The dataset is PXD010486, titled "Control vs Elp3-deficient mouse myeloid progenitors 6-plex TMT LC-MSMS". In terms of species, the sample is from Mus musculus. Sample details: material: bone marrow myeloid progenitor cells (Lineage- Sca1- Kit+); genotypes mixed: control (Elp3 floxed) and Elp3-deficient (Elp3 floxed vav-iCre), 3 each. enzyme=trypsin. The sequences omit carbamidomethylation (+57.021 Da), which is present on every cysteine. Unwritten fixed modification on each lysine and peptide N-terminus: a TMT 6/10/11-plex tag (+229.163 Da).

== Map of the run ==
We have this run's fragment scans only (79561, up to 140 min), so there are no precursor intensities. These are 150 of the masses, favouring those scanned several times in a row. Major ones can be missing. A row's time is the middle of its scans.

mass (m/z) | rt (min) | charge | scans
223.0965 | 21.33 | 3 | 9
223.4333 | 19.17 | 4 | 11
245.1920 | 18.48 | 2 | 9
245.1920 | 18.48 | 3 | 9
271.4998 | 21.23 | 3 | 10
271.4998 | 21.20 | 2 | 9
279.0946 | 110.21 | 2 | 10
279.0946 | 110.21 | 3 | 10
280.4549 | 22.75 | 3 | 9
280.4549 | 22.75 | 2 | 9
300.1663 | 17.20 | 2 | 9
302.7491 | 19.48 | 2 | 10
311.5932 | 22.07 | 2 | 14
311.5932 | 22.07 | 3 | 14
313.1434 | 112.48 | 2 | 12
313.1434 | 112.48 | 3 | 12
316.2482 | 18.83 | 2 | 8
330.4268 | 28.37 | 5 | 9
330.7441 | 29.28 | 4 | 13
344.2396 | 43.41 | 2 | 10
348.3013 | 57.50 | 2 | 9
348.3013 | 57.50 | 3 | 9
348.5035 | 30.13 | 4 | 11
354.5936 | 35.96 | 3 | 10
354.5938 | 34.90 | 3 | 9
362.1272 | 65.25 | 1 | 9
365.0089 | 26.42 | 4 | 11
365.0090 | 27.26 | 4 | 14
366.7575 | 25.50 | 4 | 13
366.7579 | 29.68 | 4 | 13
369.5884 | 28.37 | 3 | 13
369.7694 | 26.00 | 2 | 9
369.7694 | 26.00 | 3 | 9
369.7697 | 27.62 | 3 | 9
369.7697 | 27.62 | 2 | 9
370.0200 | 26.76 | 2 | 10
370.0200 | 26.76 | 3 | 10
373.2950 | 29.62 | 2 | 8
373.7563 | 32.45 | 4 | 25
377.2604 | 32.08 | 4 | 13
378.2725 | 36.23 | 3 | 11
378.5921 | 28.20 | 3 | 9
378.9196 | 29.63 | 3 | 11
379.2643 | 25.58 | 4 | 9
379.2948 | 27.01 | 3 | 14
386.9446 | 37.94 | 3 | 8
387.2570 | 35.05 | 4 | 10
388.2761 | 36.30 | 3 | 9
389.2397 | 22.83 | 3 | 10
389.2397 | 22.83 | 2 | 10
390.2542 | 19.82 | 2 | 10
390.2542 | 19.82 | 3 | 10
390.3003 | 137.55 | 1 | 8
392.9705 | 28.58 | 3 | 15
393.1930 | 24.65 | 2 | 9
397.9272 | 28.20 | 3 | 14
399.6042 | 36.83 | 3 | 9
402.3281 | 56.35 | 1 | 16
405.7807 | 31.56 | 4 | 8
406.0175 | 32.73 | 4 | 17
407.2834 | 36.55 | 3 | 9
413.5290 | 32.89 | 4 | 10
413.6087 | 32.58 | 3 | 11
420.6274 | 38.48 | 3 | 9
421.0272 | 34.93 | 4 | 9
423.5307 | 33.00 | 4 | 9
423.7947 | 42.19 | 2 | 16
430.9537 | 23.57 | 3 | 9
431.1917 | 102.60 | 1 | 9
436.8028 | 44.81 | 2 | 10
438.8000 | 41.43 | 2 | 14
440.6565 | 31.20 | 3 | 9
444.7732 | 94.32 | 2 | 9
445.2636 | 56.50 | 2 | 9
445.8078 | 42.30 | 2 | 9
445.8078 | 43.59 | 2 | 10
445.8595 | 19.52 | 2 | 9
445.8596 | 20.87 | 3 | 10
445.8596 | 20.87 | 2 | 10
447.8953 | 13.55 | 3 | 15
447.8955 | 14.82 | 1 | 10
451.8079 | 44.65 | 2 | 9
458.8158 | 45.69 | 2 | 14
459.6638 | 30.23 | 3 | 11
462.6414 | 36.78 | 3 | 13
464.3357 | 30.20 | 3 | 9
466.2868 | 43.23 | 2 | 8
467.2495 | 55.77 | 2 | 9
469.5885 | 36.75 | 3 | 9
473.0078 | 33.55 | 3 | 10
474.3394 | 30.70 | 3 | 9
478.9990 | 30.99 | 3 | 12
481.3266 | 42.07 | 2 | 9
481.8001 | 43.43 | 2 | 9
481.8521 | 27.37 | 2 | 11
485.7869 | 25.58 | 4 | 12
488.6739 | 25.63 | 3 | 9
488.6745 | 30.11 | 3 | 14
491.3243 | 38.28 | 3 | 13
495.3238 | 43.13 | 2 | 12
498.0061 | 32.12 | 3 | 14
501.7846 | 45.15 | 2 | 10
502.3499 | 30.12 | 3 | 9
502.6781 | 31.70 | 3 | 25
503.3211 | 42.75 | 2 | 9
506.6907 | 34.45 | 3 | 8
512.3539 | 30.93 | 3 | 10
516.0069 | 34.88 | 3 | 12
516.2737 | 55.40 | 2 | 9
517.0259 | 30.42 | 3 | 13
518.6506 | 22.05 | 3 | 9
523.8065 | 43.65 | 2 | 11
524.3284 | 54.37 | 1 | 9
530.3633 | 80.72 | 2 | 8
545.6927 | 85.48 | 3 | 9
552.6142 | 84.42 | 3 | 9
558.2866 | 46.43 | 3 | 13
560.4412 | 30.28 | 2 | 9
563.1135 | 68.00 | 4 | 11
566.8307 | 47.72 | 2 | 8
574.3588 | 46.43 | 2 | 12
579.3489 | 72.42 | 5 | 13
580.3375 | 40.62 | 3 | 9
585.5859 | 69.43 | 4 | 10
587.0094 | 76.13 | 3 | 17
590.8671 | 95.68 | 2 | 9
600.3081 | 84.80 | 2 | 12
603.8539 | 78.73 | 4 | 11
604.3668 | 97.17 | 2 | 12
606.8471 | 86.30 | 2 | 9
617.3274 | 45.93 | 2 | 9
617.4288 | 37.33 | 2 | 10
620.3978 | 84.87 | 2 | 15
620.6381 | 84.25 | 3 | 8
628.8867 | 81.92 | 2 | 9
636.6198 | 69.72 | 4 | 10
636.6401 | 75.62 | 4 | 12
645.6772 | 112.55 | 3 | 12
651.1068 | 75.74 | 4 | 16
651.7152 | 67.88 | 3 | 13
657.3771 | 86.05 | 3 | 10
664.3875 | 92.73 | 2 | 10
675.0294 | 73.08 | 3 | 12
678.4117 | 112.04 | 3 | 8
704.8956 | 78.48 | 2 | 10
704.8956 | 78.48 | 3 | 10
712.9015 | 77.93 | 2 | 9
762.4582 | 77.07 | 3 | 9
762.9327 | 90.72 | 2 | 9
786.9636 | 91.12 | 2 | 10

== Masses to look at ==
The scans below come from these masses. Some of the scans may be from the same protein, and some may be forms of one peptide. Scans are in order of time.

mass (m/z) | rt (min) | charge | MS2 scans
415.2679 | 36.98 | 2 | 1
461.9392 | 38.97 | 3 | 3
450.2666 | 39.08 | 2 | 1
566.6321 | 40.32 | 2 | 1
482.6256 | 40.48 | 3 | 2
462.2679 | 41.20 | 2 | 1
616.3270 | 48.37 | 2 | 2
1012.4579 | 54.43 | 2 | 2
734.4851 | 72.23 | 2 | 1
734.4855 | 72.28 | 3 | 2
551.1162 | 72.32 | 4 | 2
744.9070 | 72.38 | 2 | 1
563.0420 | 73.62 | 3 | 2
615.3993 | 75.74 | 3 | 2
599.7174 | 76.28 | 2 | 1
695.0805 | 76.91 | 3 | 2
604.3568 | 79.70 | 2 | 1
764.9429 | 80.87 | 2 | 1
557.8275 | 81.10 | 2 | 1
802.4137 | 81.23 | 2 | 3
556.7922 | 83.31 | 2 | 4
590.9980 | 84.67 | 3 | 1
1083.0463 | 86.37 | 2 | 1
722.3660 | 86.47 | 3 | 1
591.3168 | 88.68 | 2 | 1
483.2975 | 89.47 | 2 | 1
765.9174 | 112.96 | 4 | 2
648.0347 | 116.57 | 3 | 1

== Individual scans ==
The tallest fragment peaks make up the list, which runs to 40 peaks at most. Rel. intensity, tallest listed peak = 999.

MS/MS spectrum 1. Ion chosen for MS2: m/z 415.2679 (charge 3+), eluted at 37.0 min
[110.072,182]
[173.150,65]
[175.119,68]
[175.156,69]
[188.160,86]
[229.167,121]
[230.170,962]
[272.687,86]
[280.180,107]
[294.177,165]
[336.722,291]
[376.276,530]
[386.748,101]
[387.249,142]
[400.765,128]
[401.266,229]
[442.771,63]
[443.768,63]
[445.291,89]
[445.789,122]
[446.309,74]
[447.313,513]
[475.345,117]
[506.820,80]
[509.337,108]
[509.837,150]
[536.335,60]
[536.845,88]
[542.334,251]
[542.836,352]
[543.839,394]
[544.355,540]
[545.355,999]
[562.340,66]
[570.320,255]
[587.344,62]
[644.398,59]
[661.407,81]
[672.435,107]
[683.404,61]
Fragment assignments: 376.276 [y1] | 447.313 [y2] | 272.687 [y3 2+] | 587.344 [b3] | 294.177 [b3 2+] | 570.320 [b3-NH3] | 683.404 [b4-NH3] | 230.170 [tag ion]
Match: RSNLPAK 0.90

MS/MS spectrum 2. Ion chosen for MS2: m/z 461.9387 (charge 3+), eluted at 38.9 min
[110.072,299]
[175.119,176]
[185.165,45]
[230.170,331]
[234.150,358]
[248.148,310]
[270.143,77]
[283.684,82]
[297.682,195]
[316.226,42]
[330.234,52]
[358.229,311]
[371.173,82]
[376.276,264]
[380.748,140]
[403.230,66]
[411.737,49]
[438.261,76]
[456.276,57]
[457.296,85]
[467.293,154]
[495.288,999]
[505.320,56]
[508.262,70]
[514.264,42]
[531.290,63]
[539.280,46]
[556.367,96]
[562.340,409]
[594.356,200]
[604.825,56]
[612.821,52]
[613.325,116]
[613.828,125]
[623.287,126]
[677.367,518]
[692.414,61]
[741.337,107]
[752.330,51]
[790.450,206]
Fragment assignments: 376.276 [y1] | 505.320 [y2] | 562.340 [y3] | 677.367 [y4] | 790.450 [y5] | 358.229 [b1] | 495.288 [b2] | 248.148 [b2 2+] | 594.356 [b3] | 297.682 [b3 2+] | 411.737 [b5 2+] | 330.234 [a1] | 467.293 [a2] | 110.072 [imm(H)] | 230.170 [tag ion]
Match: QHVIDGEK 0.99

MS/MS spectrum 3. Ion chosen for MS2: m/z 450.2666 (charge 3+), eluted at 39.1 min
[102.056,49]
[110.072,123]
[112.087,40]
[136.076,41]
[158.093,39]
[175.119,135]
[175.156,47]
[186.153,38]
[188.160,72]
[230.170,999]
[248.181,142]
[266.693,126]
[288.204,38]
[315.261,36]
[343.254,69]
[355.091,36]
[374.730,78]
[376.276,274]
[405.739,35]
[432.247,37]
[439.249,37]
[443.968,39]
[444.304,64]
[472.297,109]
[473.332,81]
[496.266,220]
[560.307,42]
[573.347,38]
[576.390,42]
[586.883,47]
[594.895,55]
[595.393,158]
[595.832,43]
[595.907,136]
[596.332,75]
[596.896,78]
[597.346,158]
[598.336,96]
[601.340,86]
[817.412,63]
Fragment assignments: 376.276 [y1] | 266.693 [y2 2+] | 374.730 [y4 2+] | 439.249 [y5 2+] | 343.254 [b1] | 472.297 [b2] | 601.340 [b3] | 817.412 [b5] | 315.261 [a1] | 444.304 [a2] | 573.347 [a3] | 102.056 [imm(E)] | 112.087 [imm(R-NH3)] | 230.170 [tag ion]
Match: LEETDRK 0.95

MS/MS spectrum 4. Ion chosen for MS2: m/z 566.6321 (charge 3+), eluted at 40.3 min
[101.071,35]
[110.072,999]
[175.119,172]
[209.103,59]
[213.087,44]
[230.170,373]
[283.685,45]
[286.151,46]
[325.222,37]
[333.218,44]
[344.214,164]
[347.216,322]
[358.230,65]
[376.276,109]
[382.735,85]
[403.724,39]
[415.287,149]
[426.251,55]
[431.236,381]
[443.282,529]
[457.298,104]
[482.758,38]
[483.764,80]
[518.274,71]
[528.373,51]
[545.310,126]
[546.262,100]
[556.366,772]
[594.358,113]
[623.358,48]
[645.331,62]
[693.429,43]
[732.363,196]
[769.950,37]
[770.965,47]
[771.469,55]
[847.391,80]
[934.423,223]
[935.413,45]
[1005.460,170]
Fragment assignments: 175.119 [y1] | 431.236 [y4] | 546.262 [y5] | 645.331 [y6] | 732.363 [y7] | 847.391 [y8] | 934.423 [y9] | 1005.460 [y10] | 344.214 [b1] | 443.282 [b2] | 556.366 [b3] | 693.429 [b4] | 347.216 [b4 2+] | 382.735 [b5 2+] | 426.251 [b6 2+] | 483.764 [b7 2+] | 286.151 [y2-NH3] | 518.274 [b8-H2O 2+] | 415.287 [a2] | 528.373 [a3] | 209.103 [int. HA] | 101.071 [imm(Q)] | 110.072 [imm(H)] | 230.170 [tag ion]
Match: NVIHASDSVDGAQR 0.99

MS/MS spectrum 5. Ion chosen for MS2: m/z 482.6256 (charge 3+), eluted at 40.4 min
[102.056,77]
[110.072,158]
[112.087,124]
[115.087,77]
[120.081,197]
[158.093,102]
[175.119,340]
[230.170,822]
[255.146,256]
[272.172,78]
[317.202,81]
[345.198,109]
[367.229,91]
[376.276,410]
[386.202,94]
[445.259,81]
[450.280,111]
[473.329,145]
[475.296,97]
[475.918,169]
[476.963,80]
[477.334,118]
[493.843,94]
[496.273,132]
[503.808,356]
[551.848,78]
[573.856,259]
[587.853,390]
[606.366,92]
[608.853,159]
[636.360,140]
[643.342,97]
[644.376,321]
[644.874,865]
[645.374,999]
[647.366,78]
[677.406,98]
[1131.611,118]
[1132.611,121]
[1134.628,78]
Fragment assignments: 175.119 [y1] | 272.172 [y2] | 317.202 [b1] | 445.259 [b2] | 475.296 [b4 2+] | 503.808 [b5 2+] | 587.853 [b7 2+] | 158.093 [y1-NH3] | 255.146 [y2-NH3] | 112.087 [imm(R-NH3)] | 120.081 [imm(F)] | 230.170 [tag ion]
Match: SQFKGPAPR 0.99

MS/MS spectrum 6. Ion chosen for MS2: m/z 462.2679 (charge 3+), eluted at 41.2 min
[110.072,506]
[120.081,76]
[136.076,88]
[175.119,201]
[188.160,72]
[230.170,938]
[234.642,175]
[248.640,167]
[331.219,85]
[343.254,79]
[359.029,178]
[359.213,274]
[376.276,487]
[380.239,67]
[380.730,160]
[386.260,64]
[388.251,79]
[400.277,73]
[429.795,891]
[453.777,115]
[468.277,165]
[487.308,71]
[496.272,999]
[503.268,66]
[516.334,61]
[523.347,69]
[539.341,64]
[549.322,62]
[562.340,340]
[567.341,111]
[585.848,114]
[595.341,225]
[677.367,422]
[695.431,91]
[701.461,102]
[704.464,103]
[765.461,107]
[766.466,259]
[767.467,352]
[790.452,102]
Compared with scan 2, this peptide measures about 0.99 Da heavier. Recurring here: scan 2's y1, y3, y4 and y5. Moved by the same mass, divided by the ion's charge: that scan's b1 to 359.213, b2 to 496.272, b2 2+ to 248.640, b3 to 595.341.
Fragment assignments: 376.276 [y1] | 562.340 [y3] | 677.367 [y4] | 790.452 [y5] | 359.213 [b1] | 496.272 [b2] | 248.640 [b2 2+] | 595.341 [b3] | 487.308 [y2-H2O] | 331.219 [a1] | 468.277 [a2] | 567.341 [a3] | 110.072 [imm(H)] | 230.170 [tag ion]
Match: Q(+0.98)HVIDGEK 0.99

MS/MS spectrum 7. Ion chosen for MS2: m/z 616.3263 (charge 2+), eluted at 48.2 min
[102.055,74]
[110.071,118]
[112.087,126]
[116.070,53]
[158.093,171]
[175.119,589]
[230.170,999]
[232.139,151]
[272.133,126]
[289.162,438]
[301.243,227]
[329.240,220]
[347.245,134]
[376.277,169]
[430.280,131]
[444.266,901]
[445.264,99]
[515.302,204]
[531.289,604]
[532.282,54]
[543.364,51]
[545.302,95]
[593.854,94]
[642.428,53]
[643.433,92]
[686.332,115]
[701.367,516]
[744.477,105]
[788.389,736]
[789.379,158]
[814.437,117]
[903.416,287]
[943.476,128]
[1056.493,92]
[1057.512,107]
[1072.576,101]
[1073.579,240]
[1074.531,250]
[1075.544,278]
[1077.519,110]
Fragment assignments: 175.119 [y1] | 289.162 [y2] | 531.289 [y4] | 788.389 [y7] | 903.416 [y8] | 329.240 [b1] | 444.266 [b2] | 515.302 [b3] | 701.367 [b5] | 158.093 [y1-NH3] | 272.133 [y2-NH3] | 301.243 [a1] | 102.055 [imm(E)] | 112.087 [imm(R-NH3)] | 230.170 [tag ion]
Match: VN(+0.98)AADIENR 0.99

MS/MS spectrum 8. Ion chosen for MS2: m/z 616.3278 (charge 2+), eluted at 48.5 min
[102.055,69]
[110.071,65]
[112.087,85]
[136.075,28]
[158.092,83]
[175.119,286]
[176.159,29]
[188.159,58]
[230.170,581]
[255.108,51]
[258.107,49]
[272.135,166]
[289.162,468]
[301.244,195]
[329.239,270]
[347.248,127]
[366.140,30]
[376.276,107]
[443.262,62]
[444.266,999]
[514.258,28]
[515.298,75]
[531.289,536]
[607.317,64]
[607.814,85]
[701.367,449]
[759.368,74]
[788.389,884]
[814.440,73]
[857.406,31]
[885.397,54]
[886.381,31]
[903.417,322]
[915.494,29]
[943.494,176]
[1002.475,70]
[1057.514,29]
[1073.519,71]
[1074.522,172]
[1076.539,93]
The same precursor as scan 7 and at about the same time. Recurring here: scan 7's b2, b3, b5, y1, y2, y4, y7 and y8.
Fragment assignments: 175.119 [y1] | 289.162 [y2] | 531.289 [y4] | 788.389 [y7] | 903.417 [y8] | 329.239 [b1] | 444.266 [b2] | 515.298 [b3] | 701.367 [b5] | 943.494 [b7] | 158.092 [y1-NH3] | 272.135 [y2-NH3] | 514.258 [y4-NH3] | 886.381 [y8-NH3] | 301.244 [a1] | 915.494 [a7] | 607.317 [precursor-H2O 2+] | 607.814 [precursor-NH3 2+] | 258.107 [int. N(+0.98)AA] | 102.055 [imm(E)] | 112.087 [imm(R-NH3)] | 230.170 [tag ion]
Match: VN(+0.98)AADIENR 0.99

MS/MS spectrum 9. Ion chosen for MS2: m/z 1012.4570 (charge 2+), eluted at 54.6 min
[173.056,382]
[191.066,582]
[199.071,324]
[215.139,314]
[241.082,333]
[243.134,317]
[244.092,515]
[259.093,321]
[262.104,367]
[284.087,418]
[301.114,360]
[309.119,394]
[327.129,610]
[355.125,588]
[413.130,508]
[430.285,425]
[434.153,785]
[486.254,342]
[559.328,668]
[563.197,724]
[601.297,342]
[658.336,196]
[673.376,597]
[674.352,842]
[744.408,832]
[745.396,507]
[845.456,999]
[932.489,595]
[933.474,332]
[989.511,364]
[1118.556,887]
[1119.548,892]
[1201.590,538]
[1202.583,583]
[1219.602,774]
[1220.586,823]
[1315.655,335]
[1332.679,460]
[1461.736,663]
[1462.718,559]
Fragment assignments: 191.066 [y2] | 262.104 [y3] | 434.153 [y5] | 563.197 [y6] | 430.285 [b2] | 559.328 [b3] | 673.376 [b4] | 744.408 [b5] | 845.456 [b6] | 932.489 [b7] | 989.511 [b8] | 1118.556 [b9] | 1219.602 [b10] | 1332.679 [b11] | 1461.736 [b12] | 173.056 [y2-H2O] | 244.092 [y3-H2O] | 301.114 [y4-H2O] | 1201.590 [b10-H2O] | 1202.583 [b10-NH3] | 1315.655 [b11-NH3] | 215.139 [int. TL] | 241.082 [int. EE-H2O] | 243.134 [int. LE] | 259.093 [int. EE]
Match: TVENATSGETLEEN(+0.98)GAGD 0.95

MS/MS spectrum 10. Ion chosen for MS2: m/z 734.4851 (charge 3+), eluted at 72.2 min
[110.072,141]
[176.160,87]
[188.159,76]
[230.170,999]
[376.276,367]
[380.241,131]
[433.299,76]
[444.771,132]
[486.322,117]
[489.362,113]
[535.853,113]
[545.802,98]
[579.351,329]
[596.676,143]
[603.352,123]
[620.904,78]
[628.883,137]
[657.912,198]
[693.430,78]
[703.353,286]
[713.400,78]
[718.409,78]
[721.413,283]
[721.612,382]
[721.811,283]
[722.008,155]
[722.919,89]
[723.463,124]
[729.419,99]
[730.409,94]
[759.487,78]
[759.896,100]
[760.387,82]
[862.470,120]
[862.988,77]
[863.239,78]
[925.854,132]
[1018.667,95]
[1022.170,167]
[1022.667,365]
Fragment assignments: 376.276 [y1] | 1018.667 [y5] | 759.487 [b3] | 380.241 [b3 2+] | 486.322 [b5 2+] | 535.853 [b6 2+] | 620.904 [b8 2+] | 230.170 [tag ion]
Match: GKDIVVLGVEKK 0.90

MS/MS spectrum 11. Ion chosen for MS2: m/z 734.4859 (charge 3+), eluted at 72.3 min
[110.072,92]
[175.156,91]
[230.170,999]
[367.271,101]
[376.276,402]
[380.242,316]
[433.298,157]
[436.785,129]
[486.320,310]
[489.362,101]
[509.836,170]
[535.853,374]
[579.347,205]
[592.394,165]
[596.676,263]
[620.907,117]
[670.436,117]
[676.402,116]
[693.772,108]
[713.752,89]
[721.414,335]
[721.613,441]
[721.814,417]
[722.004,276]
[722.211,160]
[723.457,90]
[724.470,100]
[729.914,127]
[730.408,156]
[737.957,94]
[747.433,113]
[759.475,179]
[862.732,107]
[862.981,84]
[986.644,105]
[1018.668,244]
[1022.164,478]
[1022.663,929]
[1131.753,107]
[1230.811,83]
Same precursor as scan 10 and at about the same time. Shared peaks include scan 10's b3, b3 2+, b5 2+, b6 2+, b8 2+, y1 and y5.
Fragment assignments: 376.276 [y1] | 367.271 [y2 2+] | 1018.668 [y5] | 509.836 [y5 2+] | 1131.753 [y6] | 1230.811 [y7] | 759.475 [b3] | 380.242 [b3 2+] | 436.785 [b4 2+] | 486.320 [b5 2+] | 535.853 [b6 2+] | 592.394 [b7 2+] | 620.907 [b8 2+] | 670.436 [b9 2+] | 230.170 [tag ion]
Match: GKDIVVLGVEKK 0.99

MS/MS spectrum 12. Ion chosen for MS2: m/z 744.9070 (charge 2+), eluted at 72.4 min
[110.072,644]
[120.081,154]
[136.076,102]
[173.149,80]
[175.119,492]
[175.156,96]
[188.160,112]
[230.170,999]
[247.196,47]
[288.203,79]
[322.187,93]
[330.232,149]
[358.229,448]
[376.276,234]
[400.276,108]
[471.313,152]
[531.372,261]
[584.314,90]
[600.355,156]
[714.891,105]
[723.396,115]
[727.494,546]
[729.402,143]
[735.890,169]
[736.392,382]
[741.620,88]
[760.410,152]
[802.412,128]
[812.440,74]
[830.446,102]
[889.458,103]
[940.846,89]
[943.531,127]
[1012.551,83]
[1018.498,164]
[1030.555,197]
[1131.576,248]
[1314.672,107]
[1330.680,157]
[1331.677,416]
Fragment assignments: 175.119 [y1] | 322.187 [y2] | 760.410 [y6] | 889.458 [y7] | 1018.498 [y8] | 1131.576 [y9] | 358.229 [b1] | 471.313 [b2] | 600.355 [b3] | 729.402 [b4] | 830.446 [b5] | 943.531 [b6] | 1030.555 [b7] | 584.314 [b8 2+] | 812.440 [b5-H2O] | 1012.551 [b7-H2O] | 330.232 [a1] | 736.392 [precursor-NH3 2+] | 110.072 [imm(H)] | 120.081 [imm(F)] | 230.170 [tag ion]
Match: QIEETLSHFR 0.99

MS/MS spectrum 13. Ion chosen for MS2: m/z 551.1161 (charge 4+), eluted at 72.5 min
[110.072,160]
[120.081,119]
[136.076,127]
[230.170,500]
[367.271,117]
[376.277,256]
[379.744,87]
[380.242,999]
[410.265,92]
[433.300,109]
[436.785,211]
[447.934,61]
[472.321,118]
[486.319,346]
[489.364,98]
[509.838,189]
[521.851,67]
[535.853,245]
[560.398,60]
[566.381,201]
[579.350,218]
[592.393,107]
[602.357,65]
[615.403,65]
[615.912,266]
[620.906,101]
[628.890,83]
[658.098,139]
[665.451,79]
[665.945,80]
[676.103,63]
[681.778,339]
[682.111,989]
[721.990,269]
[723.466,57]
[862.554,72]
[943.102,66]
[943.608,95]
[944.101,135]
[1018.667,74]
Same neutral mass as scan 11, at another charge and at about the same time. Shared peaks include that scan's b5 2+, b6 2+, b7 2+, b8 2+, y1, y2 2+, y5 and y5 2+.
Fragment assignments: 376.277 [y1] | 367.271 [y2 2+] | 1018.667 [y5] | 509.838 [y5 2+] | 566.381 [y6 2+] | 615.912 [y7 2+] | 665.451 [y8 2+] | 721.990 [y9 2+] | 380.242 [b3 2+] | 436.785 [b4 2+] | 486.319 [b5 2+] | 535.853 [b6 2+] | 592.393 [b7 2+] | 620.906 [b8 2+] | 472.321 [y4-H2O 2+] | 230.170 [tag ion]
Match: GKDIVVLGVEKK 0.99

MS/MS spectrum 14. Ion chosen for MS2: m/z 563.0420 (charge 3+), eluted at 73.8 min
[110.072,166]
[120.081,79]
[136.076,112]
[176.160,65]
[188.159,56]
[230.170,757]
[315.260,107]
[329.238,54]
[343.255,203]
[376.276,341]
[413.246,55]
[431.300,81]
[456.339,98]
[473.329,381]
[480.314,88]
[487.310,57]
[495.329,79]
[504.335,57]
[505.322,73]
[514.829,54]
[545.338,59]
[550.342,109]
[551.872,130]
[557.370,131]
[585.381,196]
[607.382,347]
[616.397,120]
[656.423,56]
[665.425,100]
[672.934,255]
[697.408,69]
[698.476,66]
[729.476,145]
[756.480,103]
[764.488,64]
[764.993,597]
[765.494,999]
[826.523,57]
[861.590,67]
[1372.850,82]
Fragment assignments: 376.276 [y1] | 861.590 [y4] | 431.300 [y4 2+] | 495.329 [y5 2+] | 551.872 [y6 2+] | 616.397 [y7 2+] | 672.934 [y8 2+] | 343.255 [b1] | 456.339 [b2] | 585.381 [b3] | 826.523 [b5] | 656.423 [b8 2+] | 607.382 [y7-H2O 2+] | 315.260 [a1] | 557.370 [precursor-NH3 3+] | 230.170 [tag ion]
Match: LLELQAGKK 0.99

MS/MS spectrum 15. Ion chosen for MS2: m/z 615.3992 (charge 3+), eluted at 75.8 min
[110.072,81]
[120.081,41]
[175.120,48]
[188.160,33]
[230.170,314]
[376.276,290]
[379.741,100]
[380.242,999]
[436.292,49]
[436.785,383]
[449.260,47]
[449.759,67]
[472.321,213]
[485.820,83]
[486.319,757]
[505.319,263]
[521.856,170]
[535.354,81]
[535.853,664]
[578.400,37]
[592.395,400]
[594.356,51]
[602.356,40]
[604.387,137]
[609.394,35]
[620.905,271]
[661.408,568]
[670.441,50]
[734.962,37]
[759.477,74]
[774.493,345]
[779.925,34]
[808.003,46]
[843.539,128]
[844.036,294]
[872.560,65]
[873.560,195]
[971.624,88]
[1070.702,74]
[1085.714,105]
Against scan 10, the neutral mass is about 357.26 Da lighter. Recurring here: that scan's b3, b3 2+, b5 2+, b6 2+, b8 2+ and y1. Moved by the same mass: that scan's y5 to 661.408 (y4 here).
Fragment assignments: 376.276 [y1] | 505.319 [y2] | 604.387 [y3] | 661.408 [y4] | 774.493 [y5] | 873.560 [y6] | 1085.714 [y8] | 759.477 [b3] | 380.242 [b3 2+] | 872.560 [b4] | 436.785 [b4 2+] | 971.624 [b5] | 486.319 [b5 2+] | 1070.702 [b6] | 535.853 [b6 2+] | 592.395 [b7 2+] | 620.905 [b8 2+] | 670.441 [b9 2+] | 734.962 [b10 2+] | 609.394 [precursor-H2O 3+] | 230.170 [tag ion]
Match: GKDIVVLGVEK 0.99

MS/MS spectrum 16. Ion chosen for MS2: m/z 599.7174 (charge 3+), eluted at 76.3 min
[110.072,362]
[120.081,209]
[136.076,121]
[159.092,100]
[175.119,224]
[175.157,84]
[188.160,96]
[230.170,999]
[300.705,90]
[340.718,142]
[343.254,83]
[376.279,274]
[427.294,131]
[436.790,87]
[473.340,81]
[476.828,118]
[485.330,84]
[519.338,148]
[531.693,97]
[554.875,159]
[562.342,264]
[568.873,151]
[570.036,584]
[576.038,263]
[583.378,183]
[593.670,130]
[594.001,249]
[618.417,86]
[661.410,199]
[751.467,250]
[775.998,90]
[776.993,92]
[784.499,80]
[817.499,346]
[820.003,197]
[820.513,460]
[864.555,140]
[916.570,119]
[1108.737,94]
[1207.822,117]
Fragment assignments: 562.342 [y3] | 661.410 [y4] | 817.499 [y6] | 916.570 [y7] | 300.705 [b3 2+] | 519.338 [b8 2+] | 568.873 [b9 2+] | 583.378 [b3-NH3] | 340.718 [b4-NH3 2+] | 751.467 [b5-NH3] | 864.555 [b6-NH3] | 230.170 [tag ion]
Match: TLRPALVGVVKDA 0.98

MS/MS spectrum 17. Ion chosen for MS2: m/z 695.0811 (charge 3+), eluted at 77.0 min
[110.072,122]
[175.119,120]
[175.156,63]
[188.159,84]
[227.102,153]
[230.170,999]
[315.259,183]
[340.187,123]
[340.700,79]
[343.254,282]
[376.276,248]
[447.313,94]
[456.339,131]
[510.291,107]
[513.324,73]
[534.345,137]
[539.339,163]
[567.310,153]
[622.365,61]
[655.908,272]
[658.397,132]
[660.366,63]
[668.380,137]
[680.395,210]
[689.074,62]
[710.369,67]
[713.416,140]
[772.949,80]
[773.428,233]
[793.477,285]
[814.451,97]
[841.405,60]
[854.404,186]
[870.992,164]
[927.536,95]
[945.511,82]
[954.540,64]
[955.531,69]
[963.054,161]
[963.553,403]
Fragment assignments: 376.276 [y1] | 539.339 [y2] | 668.380 [y3] | 513.324 [y4 2+] | 655.908 [y7 2+] | 713.416 [y8 2+] | 814.451 [y10 2+] | 870.992 [y11 2+] | 343.254 [b1] | 456.339 [b2] | 658.397 [b4] | 773.428 [b5] | 945.511 [b7] | 772.949 [b10 2+] | 315.259 [a1] | 689.074 [precursor-H2O 3+] | 230.170 [tag ion]
Match: ILSDDTALKEYK 0.99
Probable co-eluting peptide: AHEILPELVCCSAK/3 at m/z 695.71, with 447.313 [y2] | 534.345 [y3] | 567.310 [b3] | 680.395 [b4] | 793.477 [b5] | 854.404 [y5]

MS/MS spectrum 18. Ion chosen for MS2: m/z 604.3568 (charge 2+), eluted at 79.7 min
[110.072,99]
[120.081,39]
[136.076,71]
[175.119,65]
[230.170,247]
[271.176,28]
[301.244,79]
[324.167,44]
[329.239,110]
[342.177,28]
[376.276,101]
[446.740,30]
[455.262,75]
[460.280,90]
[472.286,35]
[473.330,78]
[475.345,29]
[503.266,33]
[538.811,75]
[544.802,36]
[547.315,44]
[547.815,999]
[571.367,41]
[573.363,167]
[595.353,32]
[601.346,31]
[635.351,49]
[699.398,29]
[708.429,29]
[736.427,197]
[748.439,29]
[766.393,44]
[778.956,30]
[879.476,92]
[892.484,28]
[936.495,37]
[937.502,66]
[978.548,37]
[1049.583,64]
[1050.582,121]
Fragment assignments: 472.286 [y4] | 635.351 [y5] | 748.439 [y6] | 879.476 [y7] | 329.239 [b1] | 460.280 [b2] | 573.363 [b3] | 736.427 [b4] | 538.811 [b7 2+] | 271.176 [y2-NH3] | 455.262 [y4-NH3] | 301.244 [a1] | 708.429 [a4] | 595.353 [precursor-H2O 2+] | 136.076 [imm(Y)] | 230.170 [tag ion]
Match: VMLYPSRI 0.99

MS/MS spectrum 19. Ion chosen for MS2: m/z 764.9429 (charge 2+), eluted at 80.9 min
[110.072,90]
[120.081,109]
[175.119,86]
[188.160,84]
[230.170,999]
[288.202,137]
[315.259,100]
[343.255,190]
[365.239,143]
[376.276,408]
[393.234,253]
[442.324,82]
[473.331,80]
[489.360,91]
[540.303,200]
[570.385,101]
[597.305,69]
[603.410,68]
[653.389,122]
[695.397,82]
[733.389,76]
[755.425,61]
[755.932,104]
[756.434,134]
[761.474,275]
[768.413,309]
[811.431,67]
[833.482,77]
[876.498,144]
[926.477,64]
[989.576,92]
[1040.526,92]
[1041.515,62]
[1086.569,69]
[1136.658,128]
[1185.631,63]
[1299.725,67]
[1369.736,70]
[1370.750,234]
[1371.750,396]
Fragment assignments: 376.276 [y1] | 489.360 [y2] | 603.410 [y3] | 761.474 [y5] | 876.498 [y6] | 989.576 [y7] | 1136.658 [y8] | 393.234 [b1] | 540.303 [b2] | 653.389 [b3] | 768.413 [b4] | 926.477 [b6] | 1040.526 [b7] | 365.239 [a1] | 755.932 [precursor-H2O 2+] | 756.434 [precursor-NH3 2+] | 120.081 [imm(F)] | 230.170 [tag ion]
Match: YFIDSANLK 0.99

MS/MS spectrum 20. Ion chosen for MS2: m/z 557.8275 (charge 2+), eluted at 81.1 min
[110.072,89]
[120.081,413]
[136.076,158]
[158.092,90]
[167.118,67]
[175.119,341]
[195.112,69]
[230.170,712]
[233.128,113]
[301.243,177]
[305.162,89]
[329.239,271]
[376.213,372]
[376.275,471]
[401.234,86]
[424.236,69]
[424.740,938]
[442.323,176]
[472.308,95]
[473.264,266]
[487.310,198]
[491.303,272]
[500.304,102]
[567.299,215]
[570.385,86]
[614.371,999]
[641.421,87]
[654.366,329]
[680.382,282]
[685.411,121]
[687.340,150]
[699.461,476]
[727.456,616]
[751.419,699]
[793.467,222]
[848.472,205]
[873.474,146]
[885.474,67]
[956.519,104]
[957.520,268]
Fragment assignments: 175.119 [y1] | 567.299 [b3] | 680.382 [b4] | 793.467 [b5] | 158.092 [y1-NH3] | 305.162 [y2-NH3] | 120.081 [imm(F)] | 136.076 [imm(Y)] | 230.170 [tag ion]
Match: SYSLLFR 0.98
Probable co-eluting peptide: VLQDMGLPTGAEGR/3 at m/z 558.30, with 442.323 [b2] | 570.385 [b3] | 685.411 [b4] | 687.340 [y7] | 873.474 [b6]

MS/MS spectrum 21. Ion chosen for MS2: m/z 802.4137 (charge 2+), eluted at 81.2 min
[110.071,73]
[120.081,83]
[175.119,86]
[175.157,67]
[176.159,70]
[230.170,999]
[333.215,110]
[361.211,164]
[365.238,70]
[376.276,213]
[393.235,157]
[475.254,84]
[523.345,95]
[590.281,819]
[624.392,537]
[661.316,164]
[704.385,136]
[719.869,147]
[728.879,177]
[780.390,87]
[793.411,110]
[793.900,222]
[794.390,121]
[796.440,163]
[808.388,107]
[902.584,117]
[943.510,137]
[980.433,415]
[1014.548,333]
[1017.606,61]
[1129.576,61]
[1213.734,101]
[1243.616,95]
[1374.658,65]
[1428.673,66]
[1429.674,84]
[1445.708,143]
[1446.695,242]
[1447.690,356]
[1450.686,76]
Fragment assignments: 523.345 [y2] | 624.392 [y3] | 796.440 [y5] | 943.510 [y6] | 1014.548 [y7] | 1129.576 [y8] | 1243.616 [y9] | 361.211 [b1] | 475.254 [b2] | 590.281 [b3] | 661.316 [b4] | 808.388 [b5] | 980.433 [b7] | 719.869 [b9 2+] | 333.215 [a1] | 780.390 [a5] | 793.411 [precursor-H2O 2+] | 793.900 [precursor-NH3 2+] | 120.081 [imm(F)] | 230.170 [tag ion]
Match: MNDAFGDTKF 0.99

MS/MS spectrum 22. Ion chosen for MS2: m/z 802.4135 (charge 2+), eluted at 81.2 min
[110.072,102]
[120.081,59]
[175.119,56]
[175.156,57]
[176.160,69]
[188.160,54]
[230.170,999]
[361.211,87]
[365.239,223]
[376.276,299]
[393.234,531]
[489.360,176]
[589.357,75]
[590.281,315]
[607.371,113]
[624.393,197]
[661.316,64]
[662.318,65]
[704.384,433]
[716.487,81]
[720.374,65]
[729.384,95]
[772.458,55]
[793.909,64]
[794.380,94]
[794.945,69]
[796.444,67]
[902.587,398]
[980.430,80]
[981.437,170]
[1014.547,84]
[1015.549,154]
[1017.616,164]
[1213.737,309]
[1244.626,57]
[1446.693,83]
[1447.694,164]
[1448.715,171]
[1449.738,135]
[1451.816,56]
The same precursor as scan 21 and at about the same time. The peaks in common include that scan's b1, b3, b4, b7, y3, y5 and y7.
Fragment assignments: 624.393 [y3] | 796.444 [y5] | 1014.547 [y7] | 361.211 [b1] | 590.281 [b3] | 661.316 [b4] | 980.430 [b7] | 607.371 [y3-NH3] | 120.081 [imm(F)] | 230.170 [tag ion]
Match: MNDAFGDTKF 0.99

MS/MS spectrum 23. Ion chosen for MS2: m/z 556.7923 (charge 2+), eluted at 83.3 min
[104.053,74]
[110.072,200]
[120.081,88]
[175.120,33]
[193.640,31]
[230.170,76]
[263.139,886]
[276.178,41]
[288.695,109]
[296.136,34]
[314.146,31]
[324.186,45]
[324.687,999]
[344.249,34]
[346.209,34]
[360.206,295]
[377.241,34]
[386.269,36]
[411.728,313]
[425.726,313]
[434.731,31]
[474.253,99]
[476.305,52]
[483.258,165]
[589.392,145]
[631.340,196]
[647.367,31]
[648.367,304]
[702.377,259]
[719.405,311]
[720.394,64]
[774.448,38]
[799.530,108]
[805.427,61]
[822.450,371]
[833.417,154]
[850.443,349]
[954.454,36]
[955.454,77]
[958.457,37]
Fragment assignments: 263.139 [y2] | 386.269 [b1] | 648.367 [b3] | 719.405 [b4] | 360.206 [b4 2+] | 850.443 [b5] | 425.726 [b5 2+] | 474.253 [b6 2+] | 631.340 [b3-NH3] | 702.377 [b4-NH3] | 833.417 [b5-NH3] | 822.450 [a5] | 104.053 [imm(M)] | 120.081 [imm(F)] | 230.170 [tag ion]
Match: RFDAMPF 0.95

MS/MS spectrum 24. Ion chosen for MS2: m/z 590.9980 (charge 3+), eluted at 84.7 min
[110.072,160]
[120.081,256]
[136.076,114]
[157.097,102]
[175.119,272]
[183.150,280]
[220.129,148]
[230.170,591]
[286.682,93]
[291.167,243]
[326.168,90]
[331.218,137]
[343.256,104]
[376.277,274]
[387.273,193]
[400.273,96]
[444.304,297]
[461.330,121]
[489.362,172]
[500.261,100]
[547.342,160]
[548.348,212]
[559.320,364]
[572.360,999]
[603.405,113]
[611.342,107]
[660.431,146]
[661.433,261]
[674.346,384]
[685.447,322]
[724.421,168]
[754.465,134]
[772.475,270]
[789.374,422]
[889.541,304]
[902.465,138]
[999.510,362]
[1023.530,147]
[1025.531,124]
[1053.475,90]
Fragment assignments: 175.119 [y1] | 387.273 [y3] | 559.320 [y5] | 674.346 [y6] | 789.374 [y7] | 902.465 [y8] | 999.510 [y9] | 500.261 [y9 2+] | 331.218 [b1] | 444.304 [b2] | 572.360 [b3] | 685.447 [b4] | 772.475 [b5] | 754.465 [b5-H2O] | 230.170 [tag ion]
Match: TLQISPLDN(+0.98)GDLVR 0.99

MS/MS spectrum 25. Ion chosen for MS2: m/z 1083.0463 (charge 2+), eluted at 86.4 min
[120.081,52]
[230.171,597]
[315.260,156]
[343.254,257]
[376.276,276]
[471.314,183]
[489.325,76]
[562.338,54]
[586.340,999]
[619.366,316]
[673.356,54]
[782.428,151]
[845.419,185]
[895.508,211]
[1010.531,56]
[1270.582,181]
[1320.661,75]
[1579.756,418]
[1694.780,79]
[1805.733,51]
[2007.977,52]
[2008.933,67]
Fragment assignments: 376.276 [y1] | 562.338 [y3] | 619.366 [y4] | 782.428 [y5] | 895.508 [y6] | 1010.531 [y7] | 1320.661 [y9] | 1579.756 [y12] | 1694.780 [y13] | 343.254 [b1] | 471.314 [b2] | 586.340 [b3] | 845.419 [b6] | 1270.582 [b9] | 315.260 [a1] | 120.081 [imm(F)] | 230.171 [tag ion]
Match: IQN(+0.98)SGDFYDLYGGEK 0.99

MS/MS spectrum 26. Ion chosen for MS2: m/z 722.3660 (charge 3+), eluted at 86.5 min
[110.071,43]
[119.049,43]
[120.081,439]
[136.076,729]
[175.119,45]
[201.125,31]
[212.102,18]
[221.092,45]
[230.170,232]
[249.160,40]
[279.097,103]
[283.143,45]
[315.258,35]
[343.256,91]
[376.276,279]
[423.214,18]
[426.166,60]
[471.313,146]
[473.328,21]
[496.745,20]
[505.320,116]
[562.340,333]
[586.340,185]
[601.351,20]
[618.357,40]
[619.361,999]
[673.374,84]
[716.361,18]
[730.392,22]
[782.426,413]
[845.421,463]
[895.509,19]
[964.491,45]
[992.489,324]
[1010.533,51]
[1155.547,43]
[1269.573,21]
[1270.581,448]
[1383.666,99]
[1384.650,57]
Same neutral mass as scan 25, in a different charge state and at about the same time. Recurring here: that scan's b6, b9, y1, y3, y4, y5, y6 and y7.
Fragment assignments: 376.276 [y1] | 505.320 [y2] | 562.340 [y3] | 619.361 [y4] | 782.426 [y5] | 895.509 [y6] | 1010.533 [y7] | 343.256 [b1] | 471.313 [b2] | 586.340 [b3] | 673.374 [b4] | 730.392 [b5] | 845.421 [b6] | 992.489 [b7] | 1155.547 [b8] | 1270.581 [b9] | 1383.666 [b10] | 601.351 [y4-H2O] | 315.258 [a1] | 964.491 [a7] | 716.361 [precursor-H2O 3+] | 221.092 [int. YG] | 279.097 [int. YD] | 426.166 [int. DFY] | 120.081 [imm(F)] | 136.076 [imm(Y)] | 230.170 [tag ion]
Match: IQN(+0.98)SGDFYDLYGGEK 0.99

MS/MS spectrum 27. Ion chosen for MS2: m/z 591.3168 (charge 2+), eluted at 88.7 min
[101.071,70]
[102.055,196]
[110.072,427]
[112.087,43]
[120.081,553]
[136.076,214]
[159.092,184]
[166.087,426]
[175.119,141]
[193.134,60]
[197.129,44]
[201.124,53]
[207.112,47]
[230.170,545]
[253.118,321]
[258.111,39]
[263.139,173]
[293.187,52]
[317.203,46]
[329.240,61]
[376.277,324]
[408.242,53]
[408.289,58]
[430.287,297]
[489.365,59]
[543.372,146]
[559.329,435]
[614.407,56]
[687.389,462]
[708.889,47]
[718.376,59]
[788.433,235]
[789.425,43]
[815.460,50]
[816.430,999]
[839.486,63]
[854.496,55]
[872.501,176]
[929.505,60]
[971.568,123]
Fragment assignments: 166.087 [y1] | 253.118 [y2] | 317.203 [b1] | 430.287 [b2] | 559.329 [b3] | 687.389 [b4] | 816.430 [b5] | 788.433 [a5] | 201.124 [int. IS] | 258.111 [int. EQ] | 101.071 [imm(Q)] | 102.055 [imm(E)] | 120.081 [imm(F)] | 230.170 [tag ion]
Match: SLEQEISF 0.99

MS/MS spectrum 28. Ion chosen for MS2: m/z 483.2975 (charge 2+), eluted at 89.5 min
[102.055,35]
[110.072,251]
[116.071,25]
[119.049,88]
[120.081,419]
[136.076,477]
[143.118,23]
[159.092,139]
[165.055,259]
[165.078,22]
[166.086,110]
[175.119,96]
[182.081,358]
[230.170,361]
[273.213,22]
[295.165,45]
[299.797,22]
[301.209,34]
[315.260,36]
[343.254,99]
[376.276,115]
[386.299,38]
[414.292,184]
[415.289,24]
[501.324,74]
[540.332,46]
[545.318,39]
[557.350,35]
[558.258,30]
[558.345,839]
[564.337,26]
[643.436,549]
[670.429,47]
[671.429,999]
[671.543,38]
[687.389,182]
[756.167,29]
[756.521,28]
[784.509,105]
Fragment assignments: 182.081 [y1] | 295.165 [y2] | 564.337 [y5] | 301.209 [b1] | 558.345 [b4] | 671.429 [b5] | 784.509 [b6] | 540.332 [b4-H2O] | 273.213 [a1] | 643.436 [a5] | 756.521 [a6] | 136.076 [imm(Y)] | 230.170 [tag ion]
Match: ATGVLLY 0.95

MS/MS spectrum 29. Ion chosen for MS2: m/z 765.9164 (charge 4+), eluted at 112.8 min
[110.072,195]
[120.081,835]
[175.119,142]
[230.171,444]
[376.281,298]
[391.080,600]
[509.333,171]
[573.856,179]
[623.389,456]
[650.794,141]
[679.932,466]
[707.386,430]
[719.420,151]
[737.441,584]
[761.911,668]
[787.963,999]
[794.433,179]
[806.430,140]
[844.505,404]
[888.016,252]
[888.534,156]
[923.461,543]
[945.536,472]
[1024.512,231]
Fragment assignments: 376.281 [y1] | 509.333 [y4 2+] | 573.856 [y5 2+] | 623.389 [y6 2+] | 679.932 [y7 2+] | 737.441 [y8 2+] | 787.963 [y9 2+] | 844.505 [y10 2+] | 888.016 [y11 2+] | 945.536 [y12 2+] | 707.386 [b5] | 794.433 [b6] | 923.461 [b7] | 1024.512 [b8] | 110.072 [imm(H)] | 120.081 [imm(F)] | 230.171 [tag ion]
Match: YTVGGSETFDSLTDLVEHFKK 0.99

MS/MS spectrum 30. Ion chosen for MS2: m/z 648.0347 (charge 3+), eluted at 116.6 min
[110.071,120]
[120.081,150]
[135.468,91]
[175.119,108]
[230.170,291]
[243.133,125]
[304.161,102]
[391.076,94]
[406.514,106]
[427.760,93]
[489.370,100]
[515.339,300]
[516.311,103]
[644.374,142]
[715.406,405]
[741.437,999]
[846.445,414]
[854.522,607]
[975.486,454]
Fragment assignments: 175.119 [y1] | 304.161 [y2] | 516.311 [y4] | 644.374 [y5] | 715.406 [y6] | 846.445 [y7] | 975.486 [y8] | 515.339 [b3] | 741.437 [b5] | 854.522 [b6] | 243.133 [int. EL] | 230.170 [tag ion]
Match: LATPELLEMAQVLER 0.99

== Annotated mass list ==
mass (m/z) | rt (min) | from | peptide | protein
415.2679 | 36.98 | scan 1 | RSNLPAK | Rpl35a
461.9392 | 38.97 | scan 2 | QHVIDGEK | Pa2g4
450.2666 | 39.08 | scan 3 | LEETDRK | Qars1
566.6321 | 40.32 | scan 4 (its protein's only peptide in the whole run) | NVIHASDSVDGAQR | Nme4 (rests on one peptide)
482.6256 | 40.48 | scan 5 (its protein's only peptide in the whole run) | SQFKGPAPR | Arpc3 (rests on one peptide)
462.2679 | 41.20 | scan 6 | Q(+0.98)HVIDGEK | Pa2g4
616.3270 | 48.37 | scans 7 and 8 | VN(+0.98)AADIENR | Ptpn6
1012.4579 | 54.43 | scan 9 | TVENATSGETLEEN(+0.98)GAGD | Pa2g4
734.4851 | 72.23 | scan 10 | GKDIVVLGVEKK | Psma7
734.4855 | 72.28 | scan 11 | GKDIVVLGVEKK | Psma7
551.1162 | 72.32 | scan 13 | GKDIVVLGVEKK | Psma7
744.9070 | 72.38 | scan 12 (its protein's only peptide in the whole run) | QIEETLSHFR | Hk1 (rests on one peptide)
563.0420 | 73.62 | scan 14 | LLELQAGKK | Prkcsh
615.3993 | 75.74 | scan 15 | GKDIVVLGVEK | Psma7
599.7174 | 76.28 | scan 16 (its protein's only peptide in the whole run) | TLRPALVGVVKDA | Grpel1 (rests on one peptide)
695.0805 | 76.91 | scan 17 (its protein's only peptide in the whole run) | ILSDDTALKEYK | Rad23b (rests on one peptide)
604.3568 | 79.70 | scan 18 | VMLYPSRI | Rpl35a
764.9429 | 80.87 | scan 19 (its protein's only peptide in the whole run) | YFIDSANLK | Znf593 (rests on one peptide)
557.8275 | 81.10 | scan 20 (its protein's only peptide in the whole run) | SYSLLFR | Suz12 (rests on one peptide)
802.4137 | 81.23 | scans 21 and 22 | MNDAFGDTKF | Trim28
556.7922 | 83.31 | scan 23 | RFDAMPF | Pa2g4
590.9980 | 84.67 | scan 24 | TLQISPLDN(+0.98)GDLVR | Ptpn6
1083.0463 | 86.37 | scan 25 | IQN(+0.98)SGDFYDLYGGEK | Ptpn6
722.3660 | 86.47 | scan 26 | IQN(+0.98)SGDFYDLYGGEK | Ptpn6
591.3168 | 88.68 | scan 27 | SLEQEISF | Prkcsh
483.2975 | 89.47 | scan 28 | ATGVLLY | Qars1
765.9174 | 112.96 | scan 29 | YTVGGSETFDSLTDLVEHFKK | Ptpn6
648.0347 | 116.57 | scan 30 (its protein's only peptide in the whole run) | LATPELLEMAQVLER | Mettl13 (rests on one peptide)

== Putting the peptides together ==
- Scans 1 and 18: 2 peptides of Large ribosomal subunit protein eL33 (Rpl35a, O55142). These scans cover residues 89-95 and 103-110 of its 110 residues.
- Scans 2, 6, 9 and 23: 3 peptides of Proliferation-associated protein 2G4 (Pa2g4, P50580). These scans cover residues 192-199, 272-278 and 377-394 of its 394 residues.
- Scans 3 and 28: 2 peptides of Glutamine--tRNA ligase (Qars1, Q8BML9). These scans cover residues 51-57 and 196-202 of its 775 residues.
- Scans 7, 8, 24, 25, 26 and 29: 4 peptides of Tyrosine-protein phosphatase non-receptor type 6 (Ptpn6, P29351). These scans cover residues 54-68, 176-196, 218-226 and 394-407 of its 595 residues.
- Scans 10, 11, 13 and 15: 2 peptides of Proteasome subunit alpha type-7 (Psma7, Q9Z2U0). These scans cover residues 37-48 of its 248 residues.
- Scans 14 and 27: 2 peptides of Glucosidase 2 subunit beta (Prkcsh, O08795). These scans cover residues 159-167 and 386-393 of its 521 residues.